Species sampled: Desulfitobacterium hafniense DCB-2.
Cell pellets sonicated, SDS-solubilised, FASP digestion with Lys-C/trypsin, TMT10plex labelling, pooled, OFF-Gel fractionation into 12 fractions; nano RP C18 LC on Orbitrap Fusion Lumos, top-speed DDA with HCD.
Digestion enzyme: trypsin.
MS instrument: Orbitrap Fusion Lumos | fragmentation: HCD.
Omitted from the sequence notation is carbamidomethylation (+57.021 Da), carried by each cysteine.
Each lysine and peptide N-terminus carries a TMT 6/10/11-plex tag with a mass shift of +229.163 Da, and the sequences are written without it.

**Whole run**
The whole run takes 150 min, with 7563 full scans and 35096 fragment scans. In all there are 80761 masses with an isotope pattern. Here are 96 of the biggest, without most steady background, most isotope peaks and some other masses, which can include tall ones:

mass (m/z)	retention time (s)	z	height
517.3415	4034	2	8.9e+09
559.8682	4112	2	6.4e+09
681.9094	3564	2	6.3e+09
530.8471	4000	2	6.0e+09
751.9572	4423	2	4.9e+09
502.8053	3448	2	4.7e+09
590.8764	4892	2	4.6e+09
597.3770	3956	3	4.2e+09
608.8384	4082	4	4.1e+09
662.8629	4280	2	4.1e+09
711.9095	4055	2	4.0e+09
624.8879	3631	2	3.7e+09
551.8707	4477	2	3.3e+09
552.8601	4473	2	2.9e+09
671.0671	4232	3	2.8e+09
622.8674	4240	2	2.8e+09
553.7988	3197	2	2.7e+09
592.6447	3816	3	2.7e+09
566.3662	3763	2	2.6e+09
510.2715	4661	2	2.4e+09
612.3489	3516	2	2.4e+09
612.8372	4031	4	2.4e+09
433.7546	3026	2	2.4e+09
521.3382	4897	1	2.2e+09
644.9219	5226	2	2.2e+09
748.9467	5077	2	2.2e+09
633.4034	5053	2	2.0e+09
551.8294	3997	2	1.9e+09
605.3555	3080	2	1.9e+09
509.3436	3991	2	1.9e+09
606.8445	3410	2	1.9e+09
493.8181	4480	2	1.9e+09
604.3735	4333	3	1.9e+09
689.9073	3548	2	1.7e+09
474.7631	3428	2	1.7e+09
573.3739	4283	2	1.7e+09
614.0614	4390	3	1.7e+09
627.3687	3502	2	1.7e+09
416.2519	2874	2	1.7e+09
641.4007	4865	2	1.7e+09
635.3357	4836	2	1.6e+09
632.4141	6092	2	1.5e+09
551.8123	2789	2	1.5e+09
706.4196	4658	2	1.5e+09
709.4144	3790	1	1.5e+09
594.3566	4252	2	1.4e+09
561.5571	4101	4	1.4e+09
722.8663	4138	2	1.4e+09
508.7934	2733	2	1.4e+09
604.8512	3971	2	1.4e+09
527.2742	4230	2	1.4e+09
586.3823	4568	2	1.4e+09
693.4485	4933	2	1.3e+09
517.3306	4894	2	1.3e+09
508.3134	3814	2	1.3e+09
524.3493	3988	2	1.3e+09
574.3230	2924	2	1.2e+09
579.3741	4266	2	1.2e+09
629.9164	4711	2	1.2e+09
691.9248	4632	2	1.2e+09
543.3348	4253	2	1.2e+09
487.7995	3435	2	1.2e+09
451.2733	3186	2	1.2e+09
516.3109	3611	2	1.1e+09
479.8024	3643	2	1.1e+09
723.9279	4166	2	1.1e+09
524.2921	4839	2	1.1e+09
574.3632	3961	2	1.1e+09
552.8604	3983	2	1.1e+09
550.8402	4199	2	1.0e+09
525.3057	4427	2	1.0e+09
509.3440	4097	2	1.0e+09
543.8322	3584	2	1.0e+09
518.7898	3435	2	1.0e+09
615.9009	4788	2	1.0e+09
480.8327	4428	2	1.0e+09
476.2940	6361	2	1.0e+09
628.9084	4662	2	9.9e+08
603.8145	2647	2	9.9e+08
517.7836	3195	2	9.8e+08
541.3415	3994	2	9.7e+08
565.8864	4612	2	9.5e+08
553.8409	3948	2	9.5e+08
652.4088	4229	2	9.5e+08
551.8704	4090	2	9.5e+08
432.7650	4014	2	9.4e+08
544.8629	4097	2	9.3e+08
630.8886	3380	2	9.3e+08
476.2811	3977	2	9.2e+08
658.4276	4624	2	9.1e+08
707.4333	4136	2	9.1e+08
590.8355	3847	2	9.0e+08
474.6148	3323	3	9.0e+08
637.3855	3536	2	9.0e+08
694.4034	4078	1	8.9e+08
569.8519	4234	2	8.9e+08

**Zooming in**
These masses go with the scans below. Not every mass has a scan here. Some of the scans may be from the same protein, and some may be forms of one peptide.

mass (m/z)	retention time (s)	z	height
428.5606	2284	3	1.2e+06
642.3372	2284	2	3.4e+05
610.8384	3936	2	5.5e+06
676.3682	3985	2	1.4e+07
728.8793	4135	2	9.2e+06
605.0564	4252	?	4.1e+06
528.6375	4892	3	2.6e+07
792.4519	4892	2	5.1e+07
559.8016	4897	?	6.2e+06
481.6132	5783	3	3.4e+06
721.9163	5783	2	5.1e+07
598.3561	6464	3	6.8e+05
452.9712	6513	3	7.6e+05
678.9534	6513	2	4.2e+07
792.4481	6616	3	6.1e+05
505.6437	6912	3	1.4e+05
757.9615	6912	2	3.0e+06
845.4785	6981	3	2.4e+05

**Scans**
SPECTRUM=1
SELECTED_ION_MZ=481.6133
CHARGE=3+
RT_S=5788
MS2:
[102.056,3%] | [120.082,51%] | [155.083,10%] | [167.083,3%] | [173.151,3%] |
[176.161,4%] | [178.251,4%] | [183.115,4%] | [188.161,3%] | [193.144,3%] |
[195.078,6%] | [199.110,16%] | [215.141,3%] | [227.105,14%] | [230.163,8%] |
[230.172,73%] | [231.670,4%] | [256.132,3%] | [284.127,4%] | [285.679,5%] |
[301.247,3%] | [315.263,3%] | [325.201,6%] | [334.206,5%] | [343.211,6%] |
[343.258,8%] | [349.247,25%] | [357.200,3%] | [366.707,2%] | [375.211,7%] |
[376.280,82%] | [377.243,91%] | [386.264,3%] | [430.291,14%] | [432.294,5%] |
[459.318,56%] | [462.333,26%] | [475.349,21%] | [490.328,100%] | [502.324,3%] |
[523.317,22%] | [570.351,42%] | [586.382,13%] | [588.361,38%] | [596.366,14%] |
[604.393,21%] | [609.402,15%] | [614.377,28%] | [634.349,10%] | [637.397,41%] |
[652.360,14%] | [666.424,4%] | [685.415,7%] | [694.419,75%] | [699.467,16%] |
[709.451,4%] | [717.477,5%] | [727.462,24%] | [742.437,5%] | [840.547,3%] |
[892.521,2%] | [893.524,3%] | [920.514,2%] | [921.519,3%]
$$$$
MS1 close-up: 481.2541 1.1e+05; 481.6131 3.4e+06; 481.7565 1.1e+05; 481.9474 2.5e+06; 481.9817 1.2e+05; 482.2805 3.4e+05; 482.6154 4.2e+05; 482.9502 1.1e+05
Peak annotations: 102.06 = immonium E, 120.08 = immonium F, 155.08 = internal GP, 199.11 = internal PE-28, 227.11 = internal PE, 230.17 = tag ion, 284.13 = internal GPE, 343.21 = y4-64(2+), 349.25 = a1, 375.21 = y4(2+), 376.28 = y1, 377.24 = b1, 459.32 = y2-64, 462.33 = a2, 490.33 = b2, 523.32 = y2, 588.36 = y3-64, 609.40 = a3, 634.35 = y3-18, 637.40 = b3, 652.36 = y3, 666.42 = a4, 685.42 = y4-64, 694.42 = b4, 742.44 = y5-64, 892.52 = a6, 893.52 = a6+i, 920.51 = b6
Peptide call: FIFGPEM(+15.99)K
ID confidence: 0.99
Protein: Glutamine--scyllo-inositol transaminase (Dhaf_4493, B8FWJ6)

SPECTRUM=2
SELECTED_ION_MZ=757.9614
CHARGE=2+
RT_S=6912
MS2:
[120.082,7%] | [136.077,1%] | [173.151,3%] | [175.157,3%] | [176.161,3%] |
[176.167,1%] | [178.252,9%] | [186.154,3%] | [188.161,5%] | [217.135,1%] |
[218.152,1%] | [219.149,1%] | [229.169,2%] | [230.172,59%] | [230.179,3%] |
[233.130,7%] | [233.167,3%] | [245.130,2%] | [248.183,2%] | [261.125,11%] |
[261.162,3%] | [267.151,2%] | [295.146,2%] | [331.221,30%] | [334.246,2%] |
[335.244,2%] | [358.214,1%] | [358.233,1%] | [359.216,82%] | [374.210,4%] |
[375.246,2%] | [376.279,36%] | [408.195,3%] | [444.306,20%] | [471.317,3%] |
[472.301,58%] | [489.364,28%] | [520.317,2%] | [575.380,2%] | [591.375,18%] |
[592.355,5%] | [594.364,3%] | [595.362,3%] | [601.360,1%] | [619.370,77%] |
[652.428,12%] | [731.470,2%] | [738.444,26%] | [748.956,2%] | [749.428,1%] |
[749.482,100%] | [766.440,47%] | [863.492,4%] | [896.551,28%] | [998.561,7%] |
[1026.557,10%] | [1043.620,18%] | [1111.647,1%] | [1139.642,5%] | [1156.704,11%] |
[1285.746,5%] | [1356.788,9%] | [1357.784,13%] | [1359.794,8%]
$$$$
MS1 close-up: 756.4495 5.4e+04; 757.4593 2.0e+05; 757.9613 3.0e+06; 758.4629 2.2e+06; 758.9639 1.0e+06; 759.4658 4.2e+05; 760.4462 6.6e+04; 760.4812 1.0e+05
Peak annotations: 120.08 = immonium F, 136.08 = immonium Y, 217.14 = internal FP-28, 230.17 = tag ion, 233.13 = internal PY-28, 233.17 = internal IF-28, 245.13 = internal FP, 261.13 = internal PY, 261.16 = internal IF, 267.15 = internal FF-28, 295.15 = internal FF, 331.22 = a1, 359.22 = b1, 374.21 = internal PYL, 375.25 = y4(2+), 376.28 = y1, 408.20 = internal FPY, 444.31 = a2, 472.30 = b2, 489.36 = y2, 591.38 = a3, 601.36 = b3-18, 619.37 = b3, 652.43 = y3, 731.47 = y4-18, 738.44 = a4, 748.96 = precursor-18(2+), 749.48 = y4, 766.44 = b4, 863.49 = b5, 896.55 = y5, 998.56 = a6, 1026.56 = b6, 1043.62 = y6, 1111.65 = a7, 1139.64 = b7, 1156.70 = y7
Peptide call: EIFFPYLK
ID confidence: 0.99
Protein: Uroporphyrinogen-III decarboxylase-like protein (Dhaf_1138, B8FZX4)

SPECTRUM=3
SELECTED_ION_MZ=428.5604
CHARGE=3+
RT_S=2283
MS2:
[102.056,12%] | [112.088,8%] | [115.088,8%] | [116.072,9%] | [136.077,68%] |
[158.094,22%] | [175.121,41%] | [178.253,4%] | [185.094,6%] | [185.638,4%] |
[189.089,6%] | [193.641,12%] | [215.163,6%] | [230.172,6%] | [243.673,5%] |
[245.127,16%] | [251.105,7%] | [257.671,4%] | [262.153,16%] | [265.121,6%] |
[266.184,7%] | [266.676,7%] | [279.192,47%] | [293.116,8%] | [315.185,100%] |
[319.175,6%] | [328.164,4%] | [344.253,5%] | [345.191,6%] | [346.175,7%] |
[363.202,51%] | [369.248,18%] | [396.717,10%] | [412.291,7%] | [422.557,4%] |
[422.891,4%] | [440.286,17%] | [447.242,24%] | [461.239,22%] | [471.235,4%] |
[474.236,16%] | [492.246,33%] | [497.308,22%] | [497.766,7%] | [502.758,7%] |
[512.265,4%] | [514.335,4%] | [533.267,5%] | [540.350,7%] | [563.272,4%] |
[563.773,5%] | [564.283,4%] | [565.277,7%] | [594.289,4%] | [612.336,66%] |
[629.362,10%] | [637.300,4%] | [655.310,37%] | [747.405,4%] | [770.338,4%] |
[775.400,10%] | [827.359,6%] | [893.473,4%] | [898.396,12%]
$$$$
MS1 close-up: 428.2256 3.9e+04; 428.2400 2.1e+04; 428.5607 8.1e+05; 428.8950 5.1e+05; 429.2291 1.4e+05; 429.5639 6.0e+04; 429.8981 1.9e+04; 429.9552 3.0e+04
Peak annotations: 112.09 = immonium R-17, 136.08 = immonium Y, 158.09 = y1-17, 175.12 = y1, 189.09 = internal TS, 193.64 = b1(2+), 230.17 = tag ion, 245.13 = y2-17, 257.67 = b3(2+), 262.15 = y2, 265.12 = internal YQ(+0.98)-28, 293.12 = internal YQ(+0.98), 315.19 = b4(2+), 345.19 = y3-18, 346.18 = y3-17, 363.20 = y3, 396.72 = b5(2+), 422.56 = precursor-18(3+), 422.89 = precursor-18(3+)+i, 440.29 = b2-17, 461.24 = b6(2+), 474.24 = y4-18, 492.25 = y4, 497.31 = b3-17, 502.76 = b7-18(2+), 514.34 = b3, 612.34 = b4-17, 629.36 = b4, 637.30 = y5-18, 655.31 = y5, 770.34 = y6, 775.40 = b5-17, 827.36 = y7, 898.40 = y8
Peptide call: RAGDYQ(+0.98)TSR
ID confidence: 0.99
Protein: Extracellular solute-binding protein family 5 (Dhaf_3016, B8FZX8)

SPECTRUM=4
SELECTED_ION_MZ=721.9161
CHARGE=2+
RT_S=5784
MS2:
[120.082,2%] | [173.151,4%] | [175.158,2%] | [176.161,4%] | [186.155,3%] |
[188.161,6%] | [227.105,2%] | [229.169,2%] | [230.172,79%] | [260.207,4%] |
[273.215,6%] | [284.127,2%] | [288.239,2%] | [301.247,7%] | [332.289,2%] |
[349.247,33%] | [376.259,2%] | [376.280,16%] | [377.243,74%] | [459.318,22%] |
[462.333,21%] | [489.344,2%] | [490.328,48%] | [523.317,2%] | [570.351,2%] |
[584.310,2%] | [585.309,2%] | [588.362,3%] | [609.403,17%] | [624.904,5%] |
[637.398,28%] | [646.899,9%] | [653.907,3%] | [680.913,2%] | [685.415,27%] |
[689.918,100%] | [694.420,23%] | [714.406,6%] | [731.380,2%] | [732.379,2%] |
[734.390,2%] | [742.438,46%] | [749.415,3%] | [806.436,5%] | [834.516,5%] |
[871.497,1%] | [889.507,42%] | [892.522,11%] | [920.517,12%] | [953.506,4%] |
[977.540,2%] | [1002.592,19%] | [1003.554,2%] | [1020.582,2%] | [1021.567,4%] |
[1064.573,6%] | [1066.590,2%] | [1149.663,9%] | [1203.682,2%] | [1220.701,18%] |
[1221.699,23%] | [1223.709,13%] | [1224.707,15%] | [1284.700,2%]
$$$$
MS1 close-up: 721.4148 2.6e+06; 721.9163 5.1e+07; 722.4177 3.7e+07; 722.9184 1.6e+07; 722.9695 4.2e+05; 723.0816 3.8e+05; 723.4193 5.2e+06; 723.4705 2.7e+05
Same neutral mass as scan 1, in a different charge state and at about the same time. Recurring here: scan 1's b1, b2, b3, b4, b6, y1 and y2.
Peak annotations: 120.08 = immonium F, 230.17 = tag ion, 284.13 = internal GPE, 349.25 = a1, 376.28 = y1, 377.24 = b1, 459.32 = y2-64, 462.33 = a2, 490.33 = b2, 523.32 = y2, 588.36 = y3-64, 609.40 = a3, 637.40 = b3, 685.42 = y4-64, 689.92 = precursor-64(2+), 694.42 = b4, 742.44 = y5-64, 749.42 = y4, 806.44 = y5, 889.51 = y6-64, 892.52 = a6, 920.52 = b6, 953.51 = y6, 1002.59 = y7-64, 1003.55 = b7-64, 1066.59 = y7
Peptide call: FIFGPEM(+15.99)K
ID confidence: 0.99
Protein: Glutamine--scyllo-inositol transaminase (Dhaf_4493, B8FWJ6)

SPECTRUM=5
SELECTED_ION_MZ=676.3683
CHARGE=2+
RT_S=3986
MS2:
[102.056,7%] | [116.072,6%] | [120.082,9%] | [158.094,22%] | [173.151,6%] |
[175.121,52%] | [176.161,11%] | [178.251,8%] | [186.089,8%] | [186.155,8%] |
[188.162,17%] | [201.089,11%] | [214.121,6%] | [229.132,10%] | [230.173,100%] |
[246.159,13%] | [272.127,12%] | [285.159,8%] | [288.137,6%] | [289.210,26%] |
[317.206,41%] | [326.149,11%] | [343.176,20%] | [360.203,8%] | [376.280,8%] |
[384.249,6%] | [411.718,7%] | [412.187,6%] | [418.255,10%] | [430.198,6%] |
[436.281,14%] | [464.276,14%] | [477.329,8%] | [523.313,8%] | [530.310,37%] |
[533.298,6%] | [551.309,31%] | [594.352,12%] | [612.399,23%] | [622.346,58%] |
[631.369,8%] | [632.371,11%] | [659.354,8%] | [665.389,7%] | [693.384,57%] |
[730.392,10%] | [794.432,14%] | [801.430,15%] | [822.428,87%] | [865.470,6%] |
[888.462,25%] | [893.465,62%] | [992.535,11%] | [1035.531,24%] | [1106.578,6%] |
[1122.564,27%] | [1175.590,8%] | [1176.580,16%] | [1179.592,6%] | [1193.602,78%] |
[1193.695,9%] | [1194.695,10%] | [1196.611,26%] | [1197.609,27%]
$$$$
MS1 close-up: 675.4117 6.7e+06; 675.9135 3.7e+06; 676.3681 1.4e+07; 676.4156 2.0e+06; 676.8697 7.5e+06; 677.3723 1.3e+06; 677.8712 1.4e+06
Peak annotations: 102.06 = immonium E, 120.08 = immonium F, 158.09 = y1-17, 175.12 = y1, 186.09 = internal NA, 201.09 = internal AE, 214.12 = internal VN, 229.13 = y2-17, 230.17 = tag ion, 246.16 = y2, 272.13 = internal AAE, 285.16 = internal AVN, 289.21 = a1, 317.21 = b1, 343.18 = y3-17, 360.20 = y3, 436.28 = a2, 464.28 = b2, 523.31 = a3, 530.31 = y5, 533.30 = b3-18, 551.31 = b3, 594.35 = a4, 622.35 = b4, 659.35 = y6, 665.39 = a5, 693.38 = b5, 730.39 = y7, 794.43 = a6, 801.43 = y8, 822.43 = b6, 865.47 = a7, 888.46 = y9, 893.47 = b7, 992.54 = b8, 1035.53 = y10, 1106.58 = b9
Peptide call: SFSAAEAVNAR
ID confidence: 0.99
Protein: DUF3828 domain-containing protein (Dhaf_1315, B8G253)

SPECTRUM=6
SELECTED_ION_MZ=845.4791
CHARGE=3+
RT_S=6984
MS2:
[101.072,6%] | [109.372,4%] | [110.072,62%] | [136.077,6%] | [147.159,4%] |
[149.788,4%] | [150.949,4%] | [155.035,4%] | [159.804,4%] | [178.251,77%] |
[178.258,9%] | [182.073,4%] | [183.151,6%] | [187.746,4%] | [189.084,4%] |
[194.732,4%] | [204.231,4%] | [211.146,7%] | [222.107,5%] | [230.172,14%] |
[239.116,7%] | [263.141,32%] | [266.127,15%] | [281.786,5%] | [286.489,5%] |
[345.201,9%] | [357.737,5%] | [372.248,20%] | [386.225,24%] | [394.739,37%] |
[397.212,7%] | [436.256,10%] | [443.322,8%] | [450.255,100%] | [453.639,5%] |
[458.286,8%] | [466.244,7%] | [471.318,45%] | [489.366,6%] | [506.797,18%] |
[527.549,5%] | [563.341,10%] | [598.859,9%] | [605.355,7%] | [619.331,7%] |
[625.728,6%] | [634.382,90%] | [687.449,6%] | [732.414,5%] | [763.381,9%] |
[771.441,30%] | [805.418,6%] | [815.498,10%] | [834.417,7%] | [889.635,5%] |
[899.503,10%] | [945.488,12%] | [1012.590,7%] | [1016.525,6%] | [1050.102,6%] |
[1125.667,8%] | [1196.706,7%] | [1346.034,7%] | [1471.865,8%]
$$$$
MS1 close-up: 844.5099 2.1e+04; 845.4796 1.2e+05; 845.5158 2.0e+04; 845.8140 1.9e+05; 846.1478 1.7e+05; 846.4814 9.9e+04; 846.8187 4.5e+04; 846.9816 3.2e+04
Peak annotations: 101.07 = immonium Q, 110.07 = immonium H, 136.08 = immonium Y, 183.15 = internal PL-28, 211.15 = internal PL, 230.17 = tag ion, 239.12 = internal TH, 263.14 = y2, 266.13 = internal HQ, 372.25 = b2, 386.23 = b5(2+), 397.21 = internal PLAD, 443.32 = a3, 450.26 = b6(2+), 466.24 = internal THQV, 471.32 = b3, 506.80 = b7(2+), 563.34 = b8(2+), 598.86 = b9(2+), 634.38 = b4, 771.44 = b5, 899.50 = b6, 1012.59 = b7, 1125.67 = b8, 1196.71 = b9
Peptide call: AAVYHQLLAPLADTHQVTLPF
ID confidence: 0.90
Protein: Glutamine--scyllo-inositol transaminase (Dhaf_4493, B8FWJ6)

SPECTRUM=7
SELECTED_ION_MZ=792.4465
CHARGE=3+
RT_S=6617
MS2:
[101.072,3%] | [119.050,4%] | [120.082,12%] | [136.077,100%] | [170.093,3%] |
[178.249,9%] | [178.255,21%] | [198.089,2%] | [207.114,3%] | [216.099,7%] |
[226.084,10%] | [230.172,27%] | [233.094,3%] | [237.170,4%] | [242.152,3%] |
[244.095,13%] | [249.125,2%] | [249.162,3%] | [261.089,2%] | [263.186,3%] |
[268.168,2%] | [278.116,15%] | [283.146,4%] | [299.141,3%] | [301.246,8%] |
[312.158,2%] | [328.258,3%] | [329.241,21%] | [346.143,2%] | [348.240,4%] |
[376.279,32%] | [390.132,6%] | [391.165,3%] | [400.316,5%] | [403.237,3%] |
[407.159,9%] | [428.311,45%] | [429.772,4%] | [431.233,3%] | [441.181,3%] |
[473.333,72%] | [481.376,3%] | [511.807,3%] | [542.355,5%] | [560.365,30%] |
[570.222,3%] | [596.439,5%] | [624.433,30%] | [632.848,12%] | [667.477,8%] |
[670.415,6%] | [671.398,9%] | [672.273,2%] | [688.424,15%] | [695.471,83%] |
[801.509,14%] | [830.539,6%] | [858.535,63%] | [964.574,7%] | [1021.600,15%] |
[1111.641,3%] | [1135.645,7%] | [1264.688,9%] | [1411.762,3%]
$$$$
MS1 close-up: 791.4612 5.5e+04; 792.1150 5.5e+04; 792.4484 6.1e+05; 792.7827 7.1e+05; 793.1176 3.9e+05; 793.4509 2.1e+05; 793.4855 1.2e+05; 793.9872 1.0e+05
Peak annotations: 101.07 = immonium Q, 120.08 = immonium F, 136.08 = immonium Y, 198.09 = internal QS-18, 216.10 = internal QS, 226.08 = internal NE-18, 230.17 = tag ion, 237.17 = y2(2+), 242.15 = internal LQ, 244.10 = internal NE, 268.17 = internal PVA, 278.12 = internal YN, 301.25 = a1, 329.24 = b1, 376.28 = y1, 391.17 = internal NEF, 400.32 = a2, 407.16 = internal YNE, 428.31 = b2, 431.23 = internal PVAY, 441.18 = internal YYN, 473.33 = y2, 542.36 = y3-18, 560.37 = y3, 570.22 = internal YYNE, 596.44 = a4, 624.43 = b4, 667.48 = a5, 670.42 = y4-18, 671.40 = y4-17, 688.42 = y4, 695.47 = b5, 801.51 = y5, 830.54 = a6, 858.54 = b6, 964.57 = y6, 1021.60 = b7, 1111.64 = y7, 1135.65 = b8, 1264.69 = b9, 1411.76 = b10
Peptide call: VVPVAYYNEFYLQSPK
ID confidence: 0.99
Protein: Extracellular solute-binding protein family 5 (Dhaf_3016, B8FZX8)

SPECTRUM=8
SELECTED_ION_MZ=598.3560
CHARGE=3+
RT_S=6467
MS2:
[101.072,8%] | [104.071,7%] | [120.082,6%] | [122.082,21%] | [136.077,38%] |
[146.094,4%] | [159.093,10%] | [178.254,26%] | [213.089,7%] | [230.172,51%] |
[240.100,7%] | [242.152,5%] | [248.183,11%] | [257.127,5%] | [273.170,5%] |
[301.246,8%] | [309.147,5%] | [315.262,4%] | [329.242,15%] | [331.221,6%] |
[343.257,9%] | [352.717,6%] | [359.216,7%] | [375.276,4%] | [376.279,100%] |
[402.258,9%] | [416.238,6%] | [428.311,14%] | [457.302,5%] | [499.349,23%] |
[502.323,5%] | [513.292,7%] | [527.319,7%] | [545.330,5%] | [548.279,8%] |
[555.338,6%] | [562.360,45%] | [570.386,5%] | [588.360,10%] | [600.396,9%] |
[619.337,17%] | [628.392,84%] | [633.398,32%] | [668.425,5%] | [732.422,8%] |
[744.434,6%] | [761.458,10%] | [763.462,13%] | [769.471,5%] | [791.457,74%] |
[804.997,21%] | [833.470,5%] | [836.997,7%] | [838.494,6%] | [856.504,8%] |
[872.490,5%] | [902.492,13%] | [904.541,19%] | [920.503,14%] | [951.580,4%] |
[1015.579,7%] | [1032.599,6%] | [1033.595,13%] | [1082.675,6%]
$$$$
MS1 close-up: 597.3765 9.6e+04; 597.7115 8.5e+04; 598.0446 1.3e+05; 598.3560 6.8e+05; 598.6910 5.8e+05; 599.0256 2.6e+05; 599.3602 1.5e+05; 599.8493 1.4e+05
Peak annotations: 101.07 = immonium Q, 136.08 = immonium Y, 159.09 = immonium W, 230.17 = tag ion, 242.15 = internal LQ, 257.13 = internal QQ, 273.17 = y2-17(2+), 301.25 = a1, 329.24 = b1, 376.28 = y1, 428.31 = b2, 499.35 = b3, 545.33 = y2-17, 562.36 = y2, 600.40 = a4, 628.39 = b4, 633.40 = y3, 744.43 = y4-17, 761.46 = y4, 763.46 = a5, 791.46 = b5, 872.49 = y5-17, 904.54 = b6, 1015.58 = b7-17, 1032.60 = b7
Peptide call: VVAQ(+0.98)YLQQAWK
ID confidence: 0.99
Protein: Extracellular solute-binding protein family 5 (Dhaf_3016, B8FZX8)

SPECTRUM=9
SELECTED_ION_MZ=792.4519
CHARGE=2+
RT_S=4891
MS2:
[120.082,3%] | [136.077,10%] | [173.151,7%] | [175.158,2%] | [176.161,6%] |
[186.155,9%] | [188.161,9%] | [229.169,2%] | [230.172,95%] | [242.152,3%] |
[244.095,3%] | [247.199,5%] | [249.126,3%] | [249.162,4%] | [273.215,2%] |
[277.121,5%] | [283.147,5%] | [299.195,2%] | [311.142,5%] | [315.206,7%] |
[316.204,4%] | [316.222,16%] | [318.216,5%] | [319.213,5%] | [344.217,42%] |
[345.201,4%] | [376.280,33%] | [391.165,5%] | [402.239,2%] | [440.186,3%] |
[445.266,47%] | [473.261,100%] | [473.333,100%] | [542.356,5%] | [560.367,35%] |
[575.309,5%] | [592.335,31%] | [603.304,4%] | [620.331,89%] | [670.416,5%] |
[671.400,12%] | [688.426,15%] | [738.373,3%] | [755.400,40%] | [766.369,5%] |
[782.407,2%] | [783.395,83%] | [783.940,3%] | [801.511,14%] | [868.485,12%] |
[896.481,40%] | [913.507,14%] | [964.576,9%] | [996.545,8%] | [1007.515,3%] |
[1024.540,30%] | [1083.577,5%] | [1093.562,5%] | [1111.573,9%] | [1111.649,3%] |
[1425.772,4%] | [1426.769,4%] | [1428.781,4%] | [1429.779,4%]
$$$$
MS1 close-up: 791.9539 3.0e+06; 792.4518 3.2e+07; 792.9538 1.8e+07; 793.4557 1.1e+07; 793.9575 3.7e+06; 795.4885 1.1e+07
Against scan 7, this peptide measures about 791.43 Da lighter. Shared peaks include that scan's y1, y2, y3, y4, y5, y6 and y7. Shifted by that mass: scan 7's b8 to 344.22 (b1 here), b9 to 473.26 (b2 here), b10 to 620.33 (b3 here).
Peak annotations: 120.08 = immonium F, 136.08 = immonium Y, 230.17 = tag ion, 242.15 = internal LQ, 249.13 = internal EF-28, 277.12 = internal EF, 283.15 = internal FY-28, 311.14 = internal FY, 316.22 = a1, 344.22 = b1, 376.28 = y1, 440.19 = internal EFY, 445.27 = a2, 473.26 = b2, 473.33 = y2, 542.36 = y3-18, 560.37 = y3, 592.34 = a3, 603.30 = b3-17, 620.33 = b3, 670.42 = y4-18, 671.40 = y4-17, 688.43 = y4, 755.40 = a4, 766.37 = b4-17, 783.40 = b4, 783.94 = precursor-17(2+), 801.51 = y5, 868.49 = a5, 896.48 = b5, 964.58 = y6, 996.55 = a6, 1007.52 = b6-17, 1024.54 = b6, 1083.58 = a7, 1093.56 = b7-18, 1111.57 = b7, 1111.65 = y7
Peptide call: NEFYLQSPK
ID confidence: 0.99
Protein: Extracellular solute-binding protein family 5 (Dhaf_3016, B8FZX8)

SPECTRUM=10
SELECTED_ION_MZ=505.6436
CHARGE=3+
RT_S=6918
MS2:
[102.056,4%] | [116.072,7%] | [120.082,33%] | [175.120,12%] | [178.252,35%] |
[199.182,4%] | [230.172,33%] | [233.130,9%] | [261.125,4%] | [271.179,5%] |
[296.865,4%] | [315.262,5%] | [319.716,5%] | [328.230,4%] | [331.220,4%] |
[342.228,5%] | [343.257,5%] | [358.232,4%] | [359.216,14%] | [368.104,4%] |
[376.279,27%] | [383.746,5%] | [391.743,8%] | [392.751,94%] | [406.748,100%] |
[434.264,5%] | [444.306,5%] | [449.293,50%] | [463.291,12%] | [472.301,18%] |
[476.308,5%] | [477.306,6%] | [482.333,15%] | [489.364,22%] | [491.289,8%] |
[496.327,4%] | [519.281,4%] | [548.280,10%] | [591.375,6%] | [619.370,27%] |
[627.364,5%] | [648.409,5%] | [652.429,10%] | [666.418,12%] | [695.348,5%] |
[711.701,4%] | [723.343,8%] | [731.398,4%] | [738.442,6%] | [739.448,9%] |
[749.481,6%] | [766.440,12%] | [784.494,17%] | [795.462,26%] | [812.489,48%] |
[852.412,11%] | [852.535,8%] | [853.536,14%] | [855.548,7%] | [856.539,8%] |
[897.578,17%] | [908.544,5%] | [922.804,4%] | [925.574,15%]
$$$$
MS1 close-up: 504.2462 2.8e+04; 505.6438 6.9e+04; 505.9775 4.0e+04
Same neutral mass as scan 2, in a different charge state and at about the same time. Recurring here: that scan's b1, b2, b3, b4, y1, y2, y3 and y4.
Peak annotations: 102.06 = immonium E, 120.08 = immonium F, 230.17 = tag ion, 331.22 = a1, 359.22 = b1, 376.28 = y1, 444.31 = a2, 472.30 = b2, 489.36 = y2, 591.38 = a3, 619.37 = b3, 652.43 = y3, 738.44 = a4, 749.48 = y4, 766.44 = b4
Peptide call: EIFFPYLK
ID confidence: 0.99
Protein: Uroporphyrinogen-III decarboxylase-like protein (Dhaf_1138, B8FZX4)

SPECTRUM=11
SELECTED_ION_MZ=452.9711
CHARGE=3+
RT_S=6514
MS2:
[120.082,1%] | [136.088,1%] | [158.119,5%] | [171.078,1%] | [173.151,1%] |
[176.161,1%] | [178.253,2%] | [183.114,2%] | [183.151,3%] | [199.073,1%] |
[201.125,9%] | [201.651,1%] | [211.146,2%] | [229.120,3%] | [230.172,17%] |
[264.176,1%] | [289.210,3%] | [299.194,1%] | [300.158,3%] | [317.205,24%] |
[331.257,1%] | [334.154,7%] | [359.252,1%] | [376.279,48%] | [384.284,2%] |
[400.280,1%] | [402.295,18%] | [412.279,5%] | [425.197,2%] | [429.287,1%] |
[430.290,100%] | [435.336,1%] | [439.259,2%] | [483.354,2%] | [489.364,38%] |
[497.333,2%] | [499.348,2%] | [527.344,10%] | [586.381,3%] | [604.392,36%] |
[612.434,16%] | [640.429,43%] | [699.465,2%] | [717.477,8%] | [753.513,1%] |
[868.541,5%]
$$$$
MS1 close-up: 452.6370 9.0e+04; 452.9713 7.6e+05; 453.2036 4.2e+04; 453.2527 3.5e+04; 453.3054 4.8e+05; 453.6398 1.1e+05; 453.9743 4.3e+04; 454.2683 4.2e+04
Peak annotations: 183.15 = internal IP-28, 201.13 = internal LD-28, 211.15 = internal IP, 229.12 = internal LD, 230.17 = tag ion, 289.21 = a1, 317.21 = b1, 359.25 = y1-17, 376.28 = y1, 402.30 = a2, 412.28 = b2-18, 430.29 = b2, 439.26 = internal PLLD, 489.36 = y2, 499.35 = a3, 527.34 = b3, 586.38 = y3-18, 604.39 = y3, 612.43 = a4, 640.43 = b4, 699.47 = y4-18, 717.48 = y4, 753.51 = b5, 868.54 = b6
Peptide call: SIPLLDLK
ID confidence: 0.99
Protein: Glutamine--scyllo-inositol transaminase (Dhaf_4493, B8FWJ6)

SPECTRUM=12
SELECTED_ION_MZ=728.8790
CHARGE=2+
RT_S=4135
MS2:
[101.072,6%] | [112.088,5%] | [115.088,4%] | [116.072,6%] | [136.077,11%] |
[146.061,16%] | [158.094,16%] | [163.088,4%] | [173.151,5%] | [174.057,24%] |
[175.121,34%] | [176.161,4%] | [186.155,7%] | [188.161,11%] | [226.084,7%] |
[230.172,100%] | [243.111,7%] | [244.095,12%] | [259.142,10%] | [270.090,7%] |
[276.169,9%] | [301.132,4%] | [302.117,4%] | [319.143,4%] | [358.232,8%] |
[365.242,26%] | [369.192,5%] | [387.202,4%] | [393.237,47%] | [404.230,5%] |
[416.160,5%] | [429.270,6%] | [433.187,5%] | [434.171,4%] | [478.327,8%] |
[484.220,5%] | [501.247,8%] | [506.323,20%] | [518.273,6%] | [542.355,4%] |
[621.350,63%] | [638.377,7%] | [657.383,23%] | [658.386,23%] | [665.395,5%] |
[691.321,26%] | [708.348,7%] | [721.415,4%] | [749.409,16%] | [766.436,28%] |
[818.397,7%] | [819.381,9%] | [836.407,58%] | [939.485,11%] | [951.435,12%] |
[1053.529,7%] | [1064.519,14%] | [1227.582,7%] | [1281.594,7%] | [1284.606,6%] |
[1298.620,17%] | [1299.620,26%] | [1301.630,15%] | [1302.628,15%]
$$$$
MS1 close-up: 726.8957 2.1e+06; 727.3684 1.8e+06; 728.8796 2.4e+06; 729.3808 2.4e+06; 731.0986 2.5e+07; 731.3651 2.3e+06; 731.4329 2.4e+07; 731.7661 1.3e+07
Peak annotations: 101.07 = immonium Q, 112.09 = immonium R-17, 136.08 = immonium Y, 158.09 = y1-17, 175.12 = y1, 230.17 = tag ion, 243.11 = internal NQ, 244.10 = internal DQ, 259.14 = y2-17, 276.17 = y2, 319.14 = internal QW(+3.99), 365.24 = a1, 387.20 = y3-17, 393.24 = b1, 404.23 = y3, 433.19 = internal QW(+3.99)N, 434.17 = internal DQW(+3.99), 478.33 = a2, 501.25 = y4-17, 506.32 = b2, 518.27 = y4, 621.35 = b3, 691.32 = y5-17, 708.35 = y5, 721.42 = a4, 749.41 = b4, 818.40 = y6-18, 819.38 = y6-17, 836.41 = y6, 939.49 = b5, 951.44 = y7, 1053.53 = b6, 1064.52 = y8
Peptide call: YIDQW(+3.99)NQTR
ID confidence: 0.90
Protein: Glutamine--scyllo-inositol transaminase (Dhaf_4493, B8FWJ6)

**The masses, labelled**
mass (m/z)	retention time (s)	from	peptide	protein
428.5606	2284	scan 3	RAGDYQ(+0.98)TSR	Extracellular solute-binding protein family 5 (B8FZX8)
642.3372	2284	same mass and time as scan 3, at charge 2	RAGDYQ(+0.98)TSR	Extracellular solute-binding protein family 5 (B8FZX8)
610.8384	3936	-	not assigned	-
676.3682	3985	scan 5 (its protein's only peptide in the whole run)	SFSAAEAVNAR	DUF3828 domain-containing protein (B8G253) (rests on one peptide)
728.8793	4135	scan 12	YIDQW(+3.99)NQTR	Glutamine--scyllo-inositol transaminase (B8FWJ6)
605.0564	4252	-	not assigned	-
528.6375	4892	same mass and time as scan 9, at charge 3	NEFYLQSPK	Extracellular solute-binding protein family 5 (B8FZX8)
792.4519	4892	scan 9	NEFYLQSPK	Extracellular solute-binding protein family 5 (B8FZX8)
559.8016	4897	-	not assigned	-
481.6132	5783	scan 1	FIFGPEM(+15.99)K	Glutamine--scyllo-inositol transaminase (B8FWJ6)
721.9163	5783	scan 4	FIFGPEM(+15.99)K	Glutamine--scyllo-inositol transaminase (B8FWJ6)
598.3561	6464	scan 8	VVAQ(+0.98)YLQQAWK	Extracellular solute-binding protein family 5 (B8FZX8)
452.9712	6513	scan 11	SIPLLDLK	Glutamine--scyllo-inositol transaminase (B8FWJ6)
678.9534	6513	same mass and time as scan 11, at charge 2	SIPLLDLK	Glutamine--scyllo-inositol transaminase (B8FWJ6)
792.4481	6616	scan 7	VVPVAYYNEFYLQSPK	Extracellular solute-binding protein family 5 (B8FZX8)
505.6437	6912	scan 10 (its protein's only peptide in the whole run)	EIFFPYLK	Uroporphyrinogen-III decarboxylase-like protein (B8FZX4) (rests on one peptide)
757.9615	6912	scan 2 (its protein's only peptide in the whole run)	EIFFPYLK	Uroporphyrinogen-III decarboxylase-like protein (B8FZX4) (rests on one peptide)
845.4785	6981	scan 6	AAVYHQLLAPLADTHQVTLPF	Glutamine--scyllo-inositol transaminase (B8FWJ6)

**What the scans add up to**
- Scans 1, 4, 6, 11 and 12: 4 peptides of Glutamine--scyllo-inositol transaminase (Dhaf_4493, B8FWJ6). These scans cover residues 2-9, 32-39, 245-253 and 257-277 of its 370 residues.
- Scans 3, 7, 8 and 9: 4 peptides of Extracellular solute-binding protein family 5 (Dhaf_3016, B8FZX8). These scans cover residues 404-414, 435-443 and 509-524 of its 545 residues.